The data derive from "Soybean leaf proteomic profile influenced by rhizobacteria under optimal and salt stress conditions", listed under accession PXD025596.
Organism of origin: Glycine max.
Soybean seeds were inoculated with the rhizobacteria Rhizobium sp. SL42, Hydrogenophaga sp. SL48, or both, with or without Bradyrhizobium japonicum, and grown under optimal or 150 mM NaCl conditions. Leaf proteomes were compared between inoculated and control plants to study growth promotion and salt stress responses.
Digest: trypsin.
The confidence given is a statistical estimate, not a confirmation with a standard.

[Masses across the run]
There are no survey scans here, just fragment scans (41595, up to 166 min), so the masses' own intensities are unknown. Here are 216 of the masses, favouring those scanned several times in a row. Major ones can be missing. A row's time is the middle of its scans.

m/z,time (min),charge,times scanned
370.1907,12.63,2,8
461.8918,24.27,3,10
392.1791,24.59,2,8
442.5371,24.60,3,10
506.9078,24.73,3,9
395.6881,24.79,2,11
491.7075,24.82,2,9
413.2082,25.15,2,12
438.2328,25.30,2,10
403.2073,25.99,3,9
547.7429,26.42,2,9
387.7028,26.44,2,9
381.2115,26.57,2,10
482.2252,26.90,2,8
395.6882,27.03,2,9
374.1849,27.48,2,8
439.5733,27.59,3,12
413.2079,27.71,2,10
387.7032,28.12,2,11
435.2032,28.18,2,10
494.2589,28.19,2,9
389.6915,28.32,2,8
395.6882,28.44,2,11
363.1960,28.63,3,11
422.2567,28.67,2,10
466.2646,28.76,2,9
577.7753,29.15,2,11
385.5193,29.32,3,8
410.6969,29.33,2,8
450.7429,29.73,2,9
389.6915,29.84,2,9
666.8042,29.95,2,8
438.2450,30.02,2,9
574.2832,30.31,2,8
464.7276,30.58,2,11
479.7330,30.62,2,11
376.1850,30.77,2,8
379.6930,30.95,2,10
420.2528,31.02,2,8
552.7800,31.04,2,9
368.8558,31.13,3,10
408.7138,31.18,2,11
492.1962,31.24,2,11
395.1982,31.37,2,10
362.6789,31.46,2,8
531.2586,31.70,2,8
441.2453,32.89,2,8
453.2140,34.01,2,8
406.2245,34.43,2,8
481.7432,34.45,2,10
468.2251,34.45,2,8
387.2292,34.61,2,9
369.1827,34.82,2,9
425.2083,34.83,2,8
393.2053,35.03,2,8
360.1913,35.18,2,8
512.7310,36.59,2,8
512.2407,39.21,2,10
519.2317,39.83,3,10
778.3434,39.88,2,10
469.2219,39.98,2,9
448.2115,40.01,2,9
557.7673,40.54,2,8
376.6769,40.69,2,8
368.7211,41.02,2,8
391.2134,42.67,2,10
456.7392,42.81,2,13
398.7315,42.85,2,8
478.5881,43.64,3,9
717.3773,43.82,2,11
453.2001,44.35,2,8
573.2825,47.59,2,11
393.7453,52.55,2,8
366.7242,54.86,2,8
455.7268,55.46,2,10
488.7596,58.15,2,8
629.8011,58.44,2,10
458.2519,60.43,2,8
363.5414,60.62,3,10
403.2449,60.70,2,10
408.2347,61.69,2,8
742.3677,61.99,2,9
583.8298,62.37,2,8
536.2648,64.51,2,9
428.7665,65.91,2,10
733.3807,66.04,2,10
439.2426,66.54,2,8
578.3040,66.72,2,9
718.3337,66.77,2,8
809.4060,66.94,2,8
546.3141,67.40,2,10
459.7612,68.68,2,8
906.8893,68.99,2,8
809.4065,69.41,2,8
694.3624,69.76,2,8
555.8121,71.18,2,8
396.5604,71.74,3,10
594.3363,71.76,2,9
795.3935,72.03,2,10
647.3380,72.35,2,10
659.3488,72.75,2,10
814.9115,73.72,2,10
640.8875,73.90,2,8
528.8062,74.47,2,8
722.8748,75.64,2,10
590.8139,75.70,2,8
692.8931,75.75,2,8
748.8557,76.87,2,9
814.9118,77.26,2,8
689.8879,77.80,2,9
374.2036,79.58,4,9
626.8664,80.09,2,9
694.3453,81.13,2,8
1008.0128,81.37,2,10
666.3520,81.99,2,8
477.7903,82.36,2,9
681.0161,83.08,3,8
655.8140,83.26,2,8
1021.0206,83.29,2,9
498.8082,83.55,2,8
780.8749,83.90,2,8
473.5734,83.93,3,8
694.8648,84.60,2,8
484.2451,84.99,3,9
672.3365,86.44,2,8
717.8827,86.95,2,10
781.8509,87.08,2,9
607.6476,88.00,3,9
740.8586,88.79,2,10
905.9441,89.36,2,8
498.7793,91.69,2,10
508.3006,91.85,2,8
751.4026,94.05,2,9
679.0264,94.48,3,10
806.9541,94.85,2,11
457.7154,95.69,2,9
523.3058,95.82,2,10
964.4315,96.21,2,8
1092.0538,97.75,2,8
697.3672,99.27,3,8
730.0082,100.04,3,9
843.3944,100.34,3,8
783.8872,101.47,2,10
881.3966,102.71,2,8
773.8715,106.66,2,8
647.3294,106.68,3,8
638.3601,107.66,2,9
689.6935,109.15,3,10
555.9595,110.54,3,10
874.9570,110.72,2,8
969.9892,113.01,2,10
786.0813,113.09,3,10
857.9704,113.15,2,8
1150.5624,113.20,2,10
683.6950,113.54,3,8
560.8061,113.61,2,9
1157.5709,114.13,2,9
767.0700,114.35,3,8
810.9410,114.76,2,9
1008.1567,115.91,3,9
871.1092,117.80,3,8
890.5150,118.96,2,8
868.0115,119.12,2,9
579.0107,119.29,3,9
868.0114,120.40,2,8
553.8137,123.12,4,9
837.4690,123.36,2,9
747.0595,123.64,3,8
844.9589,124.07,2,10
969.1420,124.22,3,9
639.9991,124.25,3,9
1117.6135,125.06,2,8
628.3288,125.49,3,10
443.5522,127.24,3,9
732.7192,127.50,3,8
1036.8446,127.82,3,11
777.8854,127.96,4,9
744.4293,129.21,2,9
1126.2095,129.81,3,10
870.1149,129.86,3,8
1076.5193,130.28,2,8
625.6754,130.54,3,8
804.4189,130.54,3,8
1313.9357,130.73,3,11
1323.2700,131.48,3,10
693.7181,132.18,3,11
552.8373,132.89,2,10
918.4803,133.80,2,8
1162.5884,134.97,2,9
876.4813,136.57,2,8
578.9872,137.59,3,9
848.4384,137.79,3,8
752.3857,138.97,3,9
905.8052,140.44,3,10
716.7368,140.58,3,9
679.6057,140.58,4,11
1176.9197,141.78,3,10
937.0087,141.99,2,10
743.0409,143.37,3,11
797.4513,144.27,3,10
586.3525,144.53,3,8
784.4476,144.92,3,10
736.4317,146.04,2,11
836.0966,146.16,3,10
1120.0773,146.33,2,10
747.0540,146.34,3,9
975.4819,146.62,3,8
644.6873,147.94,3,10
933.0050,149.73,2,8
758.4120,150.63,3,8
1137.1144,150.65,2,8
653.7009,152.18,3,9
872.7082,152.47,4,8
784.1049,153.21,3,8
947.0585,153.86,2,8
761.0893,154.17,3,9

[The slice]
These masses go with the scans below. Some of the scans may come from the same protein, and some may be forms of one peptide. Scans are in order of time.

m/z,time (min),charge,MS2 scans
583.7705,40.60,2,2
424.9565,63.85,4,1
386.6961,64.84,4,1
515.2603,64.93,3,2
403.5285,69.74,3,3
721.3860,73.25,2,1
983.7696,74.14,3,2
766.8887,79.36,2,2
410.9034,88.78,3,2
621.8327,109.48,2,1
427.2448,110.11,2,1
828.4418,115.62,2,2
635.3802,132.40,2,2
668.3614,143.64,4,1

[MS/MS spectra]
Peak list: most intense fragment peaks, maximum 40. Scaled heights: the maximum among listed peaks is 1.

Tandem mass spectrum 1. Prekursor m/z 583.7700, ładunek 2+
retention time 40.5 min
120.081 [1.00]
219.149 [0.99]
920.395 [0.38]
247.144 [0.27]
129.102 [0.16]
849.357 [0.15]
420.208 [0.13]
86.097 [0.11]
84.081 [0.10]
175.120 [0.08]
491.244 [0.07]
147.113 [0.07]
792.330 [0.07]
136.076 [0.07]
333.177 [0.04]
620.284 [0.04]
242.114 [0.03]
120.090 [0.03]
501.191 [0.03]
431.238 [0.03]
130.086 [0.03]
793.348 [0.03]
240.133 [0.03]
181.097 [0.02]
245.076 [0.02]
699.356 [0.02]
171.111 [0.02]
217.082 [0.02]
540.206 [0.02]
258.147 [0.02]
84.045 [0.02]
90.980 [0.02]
Interpretation: FVAGGDEASGEK
Posterior probability: 99%
Also possible: nothing close
Assigned peaks:
ion	m/z
imm(F)	120.081
a2	219.149
y10	920.395
b2	247.144
y1-H2O	129.102
y9	849.357
y4	420.208
imm(K-NH3)	84.081
y5	491.244
y1	147.113
y8	792.330
y3	333.177
y6	620.284
y1-NH3	130.086
int. DE	245.076
int. VA	171.111
int. DE-CO	217.082
y2-H2O	258.147
imm(E-H2O)	84.045

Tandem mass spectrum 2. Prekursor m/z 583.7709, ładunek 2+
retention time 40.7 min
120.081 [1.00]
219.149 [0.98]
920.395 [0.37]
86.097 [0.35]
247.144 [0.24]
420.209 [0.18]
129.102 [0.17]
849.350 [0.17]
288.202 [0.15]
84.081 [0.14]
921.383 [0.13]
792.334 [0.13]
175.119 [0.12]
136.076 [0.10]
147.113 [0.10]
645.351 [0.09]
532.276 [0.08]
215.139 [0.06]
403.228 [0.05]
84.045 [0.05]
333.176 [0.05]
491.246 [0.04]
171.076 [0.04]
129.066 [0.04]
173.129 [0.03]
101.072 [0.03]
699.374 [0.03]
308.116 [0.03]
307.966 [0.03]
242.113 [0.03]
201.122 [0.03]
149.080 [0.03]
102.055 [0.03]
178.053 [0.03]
The same precursor as scan 1 and at about the same time. The peaks in common include that scan's b2, y1, y3, y4, y5, y8, y9 and y10.
Interpretation: FVAGGDEASGEK
Posterior probability: 99%
Also possible: nothing close
Assigned peaks:
ion	m/z
imm(F)	120.081
a2	219.149
y10	920.395
b2	247.144
y4	420.209
y1-H2O	129.102
y9	849.350
imm(K-NH3)	84.081
y8	792.334
y1	147.113
imm(E-H2O)	84.045
y3	333.176
y5	491.246
int. AG	129.066
int. AG-CO	101.072
imm(E)	102.055

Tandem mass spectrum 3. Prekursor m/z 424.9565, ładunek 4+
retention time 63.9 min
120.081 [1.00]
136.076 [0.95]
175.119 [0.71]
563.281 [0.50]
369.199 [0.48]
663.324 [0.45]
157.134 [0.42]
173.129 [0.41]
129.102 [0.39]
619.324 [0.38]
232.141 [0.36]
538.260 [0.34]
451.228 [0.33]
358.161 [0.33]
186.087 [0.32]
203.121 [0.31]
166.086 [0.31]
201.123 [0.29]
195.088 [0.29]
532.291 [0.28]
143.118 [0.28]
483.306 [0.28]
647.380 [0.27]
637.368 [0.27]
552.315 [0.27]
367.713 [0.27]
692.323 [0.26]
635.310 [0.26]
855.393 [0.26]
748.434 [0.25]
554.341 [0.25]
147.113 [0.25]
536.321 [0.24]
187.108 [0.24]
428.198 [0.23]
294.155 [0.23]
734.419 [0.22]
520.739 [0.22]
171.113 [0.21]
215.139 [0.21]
Interpretation: IEDVSLGQYEGHHGR
Posterior probability: 99%
Also possible: nothing close
Assigned peaks:
ion	m/z
imm(Y)	136.076
y1	175.119
y5	563.281
y3	369.199
y2	232.141
b3	358.161
y6	692.323
y7	855.393
y7++	428.198
y9++	520.739
a2	215.139

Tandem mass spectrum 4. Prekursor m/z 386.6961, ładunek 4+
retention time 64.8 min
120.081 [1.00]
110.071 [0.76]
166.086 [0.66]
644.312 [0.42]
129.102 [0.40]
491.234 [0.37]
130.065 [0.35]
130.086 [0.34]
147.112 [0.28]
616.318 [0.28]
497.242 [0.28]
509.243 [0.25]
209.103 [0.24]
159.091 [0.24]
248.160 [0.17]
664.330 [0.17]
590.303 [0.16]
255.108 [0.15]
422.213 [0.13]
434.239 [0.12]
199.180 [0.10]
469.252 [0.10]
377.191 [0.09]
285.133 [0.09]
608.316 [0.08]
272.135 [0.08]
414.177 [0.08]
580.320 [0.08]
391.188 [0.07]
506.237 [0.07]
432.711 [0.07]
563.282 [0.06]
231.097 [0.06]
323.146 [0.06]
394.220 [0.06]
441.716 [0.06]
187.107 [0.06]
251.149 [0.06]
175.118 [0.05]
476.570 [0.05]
Interpretation: VDRPGAFHTEWTK
Posterior probability: 90%
Also possible: nothing close
Assigned peaks:
ion	m/z
imm(F)	120.081
imm(H)	110.071
y1-H2O	129.102
y1-NH3	130.086
y1	147.112
imm(W)	159.091
y2	248.160
y5	664.330
y3	434.239
y4	563.282
a2	187.107

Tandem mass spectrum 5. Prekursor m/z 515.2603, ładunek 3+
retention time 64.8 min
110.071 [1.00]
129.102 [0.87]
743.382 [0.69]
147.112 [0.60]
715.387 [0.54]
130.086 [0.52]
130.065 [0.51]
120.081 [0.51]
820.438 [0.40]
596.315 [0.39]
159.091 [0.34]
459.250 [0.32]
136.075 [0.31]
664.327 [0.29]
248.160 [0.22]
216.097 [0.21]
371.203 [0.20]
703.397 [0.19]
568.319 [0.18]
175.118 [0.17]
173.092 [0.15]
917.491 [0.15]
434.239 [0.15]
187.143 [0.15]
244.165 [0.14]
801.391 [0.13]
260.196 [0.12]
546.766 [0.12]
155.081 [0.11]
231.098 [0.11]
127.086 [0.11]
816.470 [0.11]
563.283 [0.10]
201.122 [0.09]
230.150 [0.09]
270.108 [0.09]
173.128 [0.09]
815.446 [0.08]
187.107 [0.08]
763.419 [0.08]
Same neutral mass as scan 4, in a different charge state and at about the same time. The peaks in common include that scan's y1, y2, y3, y4 and y5.
Interpretation: VDRPGAFHTEWTK
Posterior probability: 99%
Also possible: nothing close
Assigned peaks:
ion	m/z
imm(H)	110.071
y1-H2O	129.102
b7	743.382
y1	147.112
a7	715.387
y1-NH3	130.086
imm(F)	120.081
b6	596.315
imm(W)	159.091
y5	664.327
y2	248.160
b3	371.203
a6	568.319
y3	434.239
y6	801.391
b10-H2O++	546.766
int. PG	155.081
int. TE	231.098
int. PG-CO	127.086
y4	563.283
y2-H2O	230.150
a2	187.107

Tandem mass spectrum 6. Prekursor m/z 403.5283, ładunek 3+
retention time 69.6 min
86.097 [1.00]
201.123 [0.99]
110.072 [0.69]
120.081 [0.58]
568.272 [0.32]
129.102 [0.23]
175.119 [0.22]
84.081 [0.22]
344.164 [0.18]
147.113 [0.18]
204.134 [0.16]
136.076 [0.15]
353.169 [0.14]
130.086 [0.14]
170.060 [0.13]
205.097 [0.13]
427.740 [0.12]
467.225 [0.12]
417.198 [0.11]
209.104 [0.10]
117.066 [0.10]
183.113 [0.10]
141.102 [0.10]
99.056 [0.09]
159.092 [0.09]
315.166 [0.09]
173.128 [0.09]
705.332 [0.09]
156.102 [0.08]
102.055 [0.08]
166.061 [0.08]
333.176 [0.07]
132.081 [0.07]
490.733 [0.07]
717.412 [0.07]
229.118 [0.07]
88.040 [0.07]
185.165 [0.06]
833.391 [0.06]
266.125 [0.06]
Interpretation: DLFGAHTYER
Posterior probability: 99%
Also possible: nothing close
Assigned peaks:
ion	m/z
imm(L/I)	86.097
a2	201.123
imm(H)	110.072
imm(F)	120.081
y4	568.272
y1	175.119
y5-H2O++	344.164
imm(Y)	136.076
y5++	353.169
int. FG	205.097
y3	467.225
y7++	417.198
int. AH	209.104
y5	705.332
imm(E)	102.055
y8++	490.733
b2	229.118
a1	88.040
y7	833.391
int. GAH	266.125

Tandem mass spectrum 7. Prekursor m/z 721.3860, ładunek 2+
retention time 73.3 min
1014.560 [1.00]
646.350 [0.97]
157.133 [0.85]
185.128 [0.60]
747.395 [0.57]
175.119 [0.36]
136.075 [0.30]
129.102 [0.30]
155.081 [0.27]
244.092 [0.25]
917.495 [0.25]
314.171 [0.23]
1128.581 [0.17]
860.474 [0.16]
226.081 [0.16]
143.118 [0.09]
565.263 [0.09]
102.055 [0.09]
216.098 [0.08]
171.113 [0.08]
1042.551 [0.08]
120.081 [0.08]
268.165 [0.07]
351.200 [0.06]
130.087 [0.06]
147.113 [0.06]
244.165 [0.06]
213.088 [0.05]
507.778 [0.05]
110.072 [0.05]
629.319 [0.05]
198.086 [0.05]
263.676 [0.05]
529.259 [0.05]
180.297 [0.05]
Interpretation: AIENPGLTPSSSLR
Posterior probability: 99%
Also possible: nothing close
Assigned peaks:
ion	m/z
y10	1014.560
y6	646.350
a2	157.133
b2	185.128
y7	747.395
y1	175.119
int. PG	155.081
int. EN	244.092
y9	917.495
b3	314.171
y11	1128.581
y8	860.474
int. EN-H2O	226.081
int. GL-CO	143.118
b6-NH3	565.263
imm(E)	102.055
int. EN-CO	216.098
int. GL	171.113
int. PGL	268.165
y10++	507.778
y12++	629.319

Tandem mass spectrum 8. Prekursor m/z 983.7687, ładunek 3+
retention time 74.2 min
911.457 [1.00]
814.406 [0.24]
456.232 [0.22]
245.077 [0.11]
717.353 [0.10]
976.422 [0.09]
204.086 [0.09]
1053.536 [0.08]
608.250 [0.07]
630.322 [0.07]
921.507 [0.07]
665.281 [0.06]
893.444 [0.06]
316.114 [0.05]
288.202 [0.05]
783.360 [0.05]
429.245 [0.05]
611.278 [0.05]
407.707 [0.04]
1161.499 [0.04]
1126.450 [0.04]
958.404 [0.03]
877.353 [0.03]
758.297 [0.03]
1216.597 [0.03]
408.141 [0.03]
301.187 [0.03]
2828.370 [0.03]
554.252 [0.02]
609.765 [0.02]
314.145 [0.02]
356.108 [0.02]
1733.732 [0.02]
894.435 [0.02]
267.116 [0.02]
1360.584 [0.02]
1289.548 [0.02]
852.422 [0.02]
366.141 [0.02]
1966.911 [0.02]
Interpretation: MYQGGAGPDVGGAGAAEDEYAAPPSGGSGAGPK
Posterior probability: 90%
Also possible: nothing close
Assigned peaks:
ion	m/z
y11	911.457
y10	814.406
y11++	456.232
int. ED	245.077
y9	717.353
b10	976.422
y13	1053.536
b6	608.250
y8	630.322
b7	665.281
y11-H2O	893.444
int. AED	316.114
y5	429.245
y10++	407.707
b13	1161.499
b10-H2O	958.404
b9	877.353
y14	1216.597
int. DEY	408.141
y3	301.187
int. QGGA	314.145
y11-NH3	894.435
a2	267.116
b16	1360.584
b15	1289.548

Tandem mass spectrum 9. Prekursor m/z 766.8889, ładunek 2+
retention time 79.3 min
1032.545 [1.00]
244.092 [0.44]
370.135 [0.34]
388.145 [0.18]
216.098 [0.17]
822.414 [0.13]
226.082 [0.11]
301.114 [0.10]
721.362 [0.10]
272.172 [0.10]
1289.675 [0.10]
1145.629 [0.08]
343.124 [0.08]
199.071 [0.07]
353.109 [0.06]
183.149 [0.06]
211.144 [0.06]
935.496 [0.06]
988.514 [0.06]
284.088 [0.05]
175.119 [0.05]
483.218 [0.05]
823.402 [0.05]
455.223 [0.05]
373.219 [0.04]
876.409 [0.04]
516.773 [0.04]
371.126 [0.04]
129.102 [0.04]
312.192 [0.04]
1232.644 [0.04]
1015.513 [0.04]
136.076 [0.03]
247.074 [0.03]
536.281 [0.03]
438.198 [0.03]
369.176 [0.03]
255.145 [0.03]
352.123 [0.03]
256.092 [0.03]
Interpretation: NEGSLPLTGQYTPR
Posterior probability: 99%
Also possible: nothing close
Assigned peaks:
ion	m/z
y9	1032.545
b2	244.092
b4-H2O	370.135
b4	388.145
a2	216.098
y7	822.414
b2-H2O	226.082
b3	301.114
y6	721.362
y2	272.172
y12	1289.675
y10	1145.629
int. LP-CO	183.149
int. LP	211.144
y8	935.496
b3-NH3	284.088
y1	175.119
b5-H2O	483.218
y3	373.219
y9++	516.773
int. PLT	312.192
y9-NH3	1015.513
imm(Y)	136.076
y4	536.281
y2-NH3	255.145

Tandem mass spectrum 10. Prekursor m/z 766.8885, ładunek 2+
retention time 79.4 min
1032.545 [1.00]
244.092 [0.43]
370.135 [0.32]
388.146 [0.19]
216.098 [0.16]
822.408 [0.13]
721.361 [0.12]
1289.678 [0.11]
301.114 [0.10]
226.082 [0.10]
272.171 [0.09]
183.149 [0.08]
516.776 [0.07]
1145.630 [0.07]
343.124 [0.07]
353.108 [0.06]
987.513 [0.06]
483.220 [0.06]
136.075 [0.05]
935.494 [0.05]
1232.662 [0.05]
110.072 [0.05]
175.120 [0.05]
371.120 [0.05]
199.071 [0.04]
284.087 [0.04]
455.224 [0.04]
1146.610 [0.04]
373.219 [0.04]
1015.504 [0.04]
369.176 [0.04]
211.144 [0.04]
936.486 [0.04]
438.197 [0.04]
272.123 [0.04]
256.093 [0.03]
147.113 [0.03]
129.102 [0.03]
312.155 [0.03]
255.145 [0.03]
The same precursor as scan 9 and at about the same time. The peaks in common include that scan's y3, y6, y7, y8, y9, y9++, y10 and y12.
Interpretation: NEGSLPLTGQYTPR
Posterior probability: 99%
Also possible: nothing close
Assigned peaks:
ion	m/z
y9	1032.545
b2	244.092
b4-H2O	370.135
b4	388.146
a2	216.098
y7	822.408
y6	721.361
y12	1289.678
b3	301.114
b2-H2O	226.082
y2	272.171
int. LP-CO	183.149
y9++	516.776
y10	1145.630
b5-H2O	483.220
imm(Y)	136.075
y8	935.494
y11	1232.662
y1	175.120
b4-NH3	371.120
b3-NH3	284.087
y3	373.219
int. LP	211.144
y2-NH3	255.145

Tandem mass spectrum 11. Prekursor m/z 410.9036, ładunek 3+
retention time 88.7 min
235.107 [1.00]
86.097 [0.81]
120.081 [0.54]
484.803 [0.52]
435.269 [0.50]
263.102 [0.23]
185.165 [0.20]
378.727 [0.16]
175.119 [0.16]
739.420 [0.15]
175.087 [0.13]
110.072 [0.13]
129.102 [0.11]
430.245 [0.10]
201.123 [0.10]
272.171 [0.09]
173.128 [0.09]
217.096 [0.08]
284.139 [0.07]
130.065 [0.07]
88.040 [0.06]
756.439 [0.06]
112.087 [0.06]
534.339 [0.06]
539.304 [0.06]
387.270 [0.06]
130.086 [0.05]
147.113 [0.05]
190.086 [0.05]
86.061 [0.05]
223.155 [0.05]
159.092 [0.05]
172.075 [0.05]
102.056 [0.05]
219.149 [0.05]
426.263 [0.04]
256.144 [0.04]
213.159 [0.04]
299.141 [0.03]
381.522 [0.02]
Interpretation: DFVLSLQRPR
Posterior probability: 99%
Also possible: nothing close
Assigned peaks:
ion	m/z
a2	235.107
imm(L/I)	86.097
imm(F)	120.081
y8++	484.803
y7++	435.269
b2	263.102
int. VL-CO	185.165
y6++	378.727
y1	175.119
y6-NH3	739.420
int. LS	201.123
y2	272.171
int. LS-CO	173.128
a1	88.040
imm(R-NH3)	112.087
y4-NH3	539.304
y7-H2O++	426.263
int. VL	213.159

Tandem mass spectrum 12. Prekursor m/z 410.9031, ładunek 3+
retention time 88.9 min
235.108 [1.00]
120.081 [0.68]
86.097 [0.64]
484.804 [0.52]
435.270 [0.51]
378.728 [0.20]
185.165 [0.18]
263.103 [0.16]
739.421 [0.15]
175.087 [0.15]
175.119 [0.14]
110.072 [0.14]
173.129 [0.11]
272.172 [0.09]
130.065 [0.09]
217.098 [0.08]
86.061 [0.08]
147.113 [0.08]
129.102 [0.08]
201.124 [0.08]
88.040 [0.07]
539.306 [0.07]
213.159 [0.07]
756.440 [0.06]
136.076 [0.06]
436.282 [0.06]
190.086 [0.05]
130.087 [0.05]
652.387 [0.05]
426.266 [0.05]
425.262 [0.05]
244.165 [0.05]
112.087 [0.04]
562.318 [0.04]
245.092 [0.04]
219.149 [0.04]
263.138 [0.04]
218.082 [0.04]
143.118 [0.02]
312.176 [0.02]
Same precursor as scan 11 and at about the same time. Shared peaks include that scan's b2, y1, y2, y6++, y7++ and y8++.
Interpretation: DFVLSLQRPR
Posterior probability: 99%
Also possible: nothing close
Assigned peaks:
ion	m/z
a2	235.108
imm(F)	120.081
imm(L/I)	86.097
y8++	484.804
y7++	435.270
y6++	378.728
int. VL-CO	185.165
b2	263.103
y6-NH3	739.421
y1	175.119
int. LS-CO	173.129
y2	272.172
int. LS	201.124
a1	88.040
y4-NH3	539.306
int. VL	213.159
y5-NH3	652.387
y7-H2O++	426.266
imm(R-NH3)	112.087
b2-H2O	245.092

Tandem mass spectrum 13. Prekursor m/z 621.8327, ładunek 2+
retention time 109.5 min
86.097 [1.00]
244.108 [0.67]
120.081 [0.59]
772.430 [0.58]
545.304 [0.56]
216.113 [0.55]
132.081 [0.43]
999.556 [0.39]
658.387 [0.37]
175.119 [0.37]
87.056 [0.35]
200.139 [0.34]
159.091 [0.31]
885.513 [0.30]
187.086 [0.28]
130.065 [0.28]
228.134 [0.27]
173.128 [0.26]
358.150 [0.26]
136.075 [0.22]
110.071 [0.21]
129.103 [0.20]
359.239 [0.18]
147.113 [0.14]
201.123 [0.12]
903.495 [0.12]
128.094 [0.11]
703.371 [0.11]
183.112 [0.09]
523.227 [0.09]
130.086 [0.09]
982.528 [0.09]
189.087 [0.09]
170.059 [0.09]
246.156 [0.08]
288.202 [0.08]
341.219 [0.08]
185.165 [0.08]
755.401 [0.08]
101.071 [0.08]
Interpretation: GWNLNLGELAR
Posterior probability: 99%
Also possible: nothing close
Assigned peaks:
ion	m/z
imm(L/I)	86.097
b2	244.108
y7	772.430
y5	545.304
a2	216.113
y9	999.556
y6	658.387
y1	175.119
imm(N)	87.056
int. NL-CO	200.139
imm(W)	159.091
y8	885.513
int. NL	228.134
b3	358.150
y3	359.239
y9-NH3	982.528
y2	246.156
int. LNL	341.219
y7-NH3	755.401

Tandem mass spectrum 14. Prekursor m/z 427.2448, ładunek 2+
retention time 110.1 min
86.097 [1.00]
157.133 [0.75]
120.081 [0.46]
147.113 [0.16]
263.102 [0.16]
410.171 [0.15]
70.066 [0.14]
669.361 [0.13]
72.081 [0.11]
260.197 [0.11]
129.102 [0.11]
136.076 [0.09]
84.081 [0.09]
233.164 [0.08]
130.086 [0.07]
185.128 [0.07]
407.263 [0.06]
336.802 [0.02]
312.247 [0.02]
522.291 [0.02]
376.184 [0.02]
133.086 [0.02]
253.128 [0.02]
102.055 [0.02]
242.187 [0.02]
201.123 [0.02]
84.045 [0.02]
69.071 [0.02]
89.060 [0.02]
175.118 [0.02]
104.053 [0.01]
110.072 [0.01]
Interpretation: AIFDFLK
Posterior probability: 99%
Also possible: nothing close
Assigned peaks:
ion	m/z
imm(L/I)	86.097
a2	157.133
imm(F)	120.081
y1	147.113
int. FD	263.102
int. FDF	410.171
y5	669.361
y2	260.197
y1-H2O	129.102
imm(K-NH3)	84.081
y1-NH3	130.086
b2	185.128
y3	407.263
y4	522.291
int. IFD	376.184
y2-H2O	242.187

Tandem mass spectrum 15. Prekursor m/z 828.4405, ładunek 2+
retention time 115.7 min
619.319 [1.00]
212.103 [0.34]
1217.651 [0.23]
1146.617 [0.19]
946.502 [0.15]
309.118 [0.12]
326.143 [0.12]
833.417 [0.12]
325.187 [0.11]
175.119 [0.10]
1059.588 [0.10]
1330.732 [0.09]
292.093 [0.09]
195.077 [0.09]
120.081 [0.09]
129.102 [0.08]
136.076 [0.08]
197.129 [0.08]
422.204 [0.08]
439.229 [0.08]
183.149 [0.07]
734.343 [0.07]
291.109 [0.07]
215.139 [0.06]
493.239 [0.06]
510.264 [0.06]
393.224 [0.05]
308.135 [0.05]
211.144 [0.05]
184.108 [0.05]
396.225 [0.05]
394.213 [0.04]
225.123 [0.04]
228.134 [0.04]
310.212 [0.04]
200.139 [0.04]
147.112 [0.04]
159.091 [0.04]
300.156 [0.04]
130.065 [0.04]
Interpretation: NPNLASLIVDPEFAR
Posterior probability: 99%
Also possible: nothing close
Assigned peaks:
ion	m/z
y5	619.319
b2	212.103
y11	1217.651
y10	1146.617
y8	946.502
b3-NH3	309.118
b3	326.143
y7	833.417
int. PNL	325.187
y1	175.119
y9	1059.588
y12	1330.732
b2-NH3	195.077
imm(F)	120.081
b4-NH3	422.204
b4	439.229
y6	734.343
b5-NH3	493.239
b5	510.264
y3	393.224
b3-H2O	308.135
a2	184.108
int. PNLA	396.225
int. NL	228.134
int. NL-CO	200.139

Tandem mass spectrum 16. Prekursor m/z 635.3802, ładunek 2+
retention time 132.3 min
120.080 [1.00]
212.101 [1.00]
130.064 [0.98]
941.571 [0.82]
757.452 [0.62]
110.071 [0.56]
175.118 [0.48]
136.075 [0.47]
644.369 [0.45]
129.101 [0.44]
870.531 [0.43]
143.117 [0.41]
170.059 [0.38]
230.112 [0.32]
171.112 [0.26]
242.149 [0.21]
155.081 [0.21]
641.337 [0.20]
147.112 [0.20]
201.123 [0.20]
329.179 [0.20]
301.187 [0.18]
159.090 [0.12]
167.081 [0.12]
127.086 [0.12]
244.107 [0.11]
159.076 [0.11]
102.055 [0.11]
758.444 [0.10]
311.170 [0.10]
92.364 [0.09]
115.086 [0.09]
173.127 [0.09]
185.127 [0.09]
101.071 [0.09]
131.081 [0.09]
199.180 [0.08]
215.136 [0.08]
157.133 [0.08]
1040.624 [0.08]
Interpretation: ASAVALLNELLR
Posterior probability: 99%
Also possible: nothing close
Assigned peaks:
ion	m/z
b3-H2O	212.101
y8	941.571
y6	757.452
y1	175.118
y5	644.369
y7	870.531
b3	230.112
int. AVA	242.149
b4	329.179
a4	301.187
b2	159.076
imm(E)	102.055
b4-H2O	311.170
a2	131.081

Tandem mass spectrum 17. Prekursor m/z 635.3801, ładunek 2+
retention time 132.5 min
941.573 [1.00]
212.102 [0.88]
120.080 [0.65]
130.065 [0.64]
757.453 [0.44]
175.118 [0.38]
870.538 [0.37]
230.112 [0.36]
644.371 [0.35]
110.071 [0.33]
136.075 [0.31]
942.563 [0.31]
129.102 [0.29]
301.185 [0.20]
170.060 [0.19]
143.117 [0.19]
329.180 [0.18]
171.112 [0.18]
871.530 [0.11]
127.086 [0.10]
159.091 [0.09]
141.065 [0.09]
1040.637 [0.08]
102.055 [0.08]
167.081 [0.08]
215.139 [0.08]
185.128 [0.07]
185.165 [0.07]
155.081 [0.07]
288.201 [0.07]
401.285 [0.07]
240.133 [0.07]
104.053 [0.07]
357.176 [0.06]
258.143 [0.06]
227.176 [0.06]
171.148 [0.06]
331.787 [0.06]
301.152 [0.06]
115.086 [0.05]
The same precursor as scan 16 and at about the same time. The peaks in common include that scan's b3, b4, y1, y5, y6, y7 and y8.
Interpretation: ASAVALLNELLR
Posterior probability: 99%
Also possible: nothing close
Assigned peaks:
ion	m/z
y8	941.573
b3-H2O	212.102
y6	757.453
y1	175.118
y7	870.538
b3	230.112
y5	644.371
a4	301.185
int. AV-CO	143.117
b4	329.180
int. AV	171.112
b2-H2O	141.065
y9	1040.637
imm(E)	102.055
int. AL	185.128
y2	288.201
y3	401.285
int. SAV-H2O	240.133
int. LNE	357.176
int. SAV	258.143
int. LL	227.176

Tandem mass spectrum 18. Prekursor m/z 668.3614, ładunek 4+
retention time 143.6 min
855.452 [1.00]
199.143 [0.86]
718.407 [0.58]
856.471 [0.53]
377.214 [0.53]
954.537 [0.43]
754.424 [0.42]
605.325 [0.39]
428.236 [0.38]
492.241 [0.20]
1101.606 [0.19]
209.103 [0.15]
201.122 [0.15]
Interpretation: VVVTGIAHFEAVTSSAFVHLLDTTR
Posterior probability: 90%
Also possible: nothing close
Assigned peaks:
ion	m/z
b2	199.143
y6	718.407
y3	377.214
y8	954.537
y5	605.325
y7++	428.236
y4	492.241
y9	1101.606
int. AH	209.103
int. VT	201.122

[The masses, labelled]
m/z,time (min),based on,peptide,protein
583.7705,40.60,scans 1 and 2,FVAGGDEASGEK,Phthiocerol/phthiodiolone dimycocerosyl transferase C-terminal domain-containing protein (I1JGM7)
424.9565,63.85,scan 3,IEDVSLGQYEGHHGR,MMT2
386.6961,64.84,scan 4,VDRPGAFHTEWTK,"6-phosphogluconate dehydrogenase, decarboxylating (I1KPH6)"
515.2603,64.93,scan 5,VDRPGAFHTEWTK,"6-phosphogluconate dehydrogenase, decarboxylating (I1KPH6)"
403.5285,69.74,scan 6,DLFGAHTYER,"6-phosphogluconate dehydrogenase, decarboxylating (I1KPH6)"
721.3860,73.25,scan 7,AIENPGLTPSSSLR,Phthiocerol/phthiodiolone dimycocerosyl transferase C-terminal domain-containing protein (I1JGM7)
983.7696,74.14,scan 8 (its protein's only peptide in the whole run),MYQGGAGPDVGGAGAAEDEYAAPPSGGSGAGPK,Uncharacterized protein (A0A0R0KKU3) (rests on one peptide)
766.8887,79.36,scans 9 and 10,NEGSLPLTGQYTPR,"6-phosphogluconate dehydrogenase, decarboxylating (I1KPH6)"
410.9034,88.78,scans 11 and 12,DFVLSLQRPR,"6-phosphogluconate dehydrogenase, decarboxylating (I1KPH6)"
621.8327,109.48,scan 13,GWNLNLGELAR,"6-phosphogluconate dehydrogenase, decarboxylating (I1KPH6)"
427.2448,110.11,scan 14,AIFDFLK,MMT2
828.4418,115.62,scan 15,NPNLASLIVDPEFAR,"6-phosphogluconate dehydrogenase, decarboxylating (I1KPH6)"
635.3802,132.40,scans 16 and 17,ASAVALLNELLR,Phthiocerol/phthiodiolone dimycocerosyl transferase C-terminal domain-containing protein (I1JGM7)
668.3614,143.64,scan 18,VVVTGIAHFEAVTSSAFVHLLDTTR,MMT2

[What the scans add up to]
- Scans 1, 2, 7, 16 and 17: 3 peptides of Phthiocerol/phthiodiolone dimycocerosyl transferase C-terminal domain-containing protein (LOC100527924, I1JGM7). These scans cover residues 164-187 and 363-376 of its 467 residues.
- Scans 3, 14 and 18: 3 peptides of methionine S-methyltransferase (MMT2, K7MEB1). These scans cover residues 68-82, 372-378 and 529-553 of its 1091 residues.
- Scans 4, 5, 6, 9, 10, 11, 12, 13 and 15: 6 peptides of 6-phosphogluconate dehydrogenase, decarboxylating (LOC100803740, I1KPH6). These scans cover residues 51-74, 362-372, 395-409 and 460-482 of its 495 residues.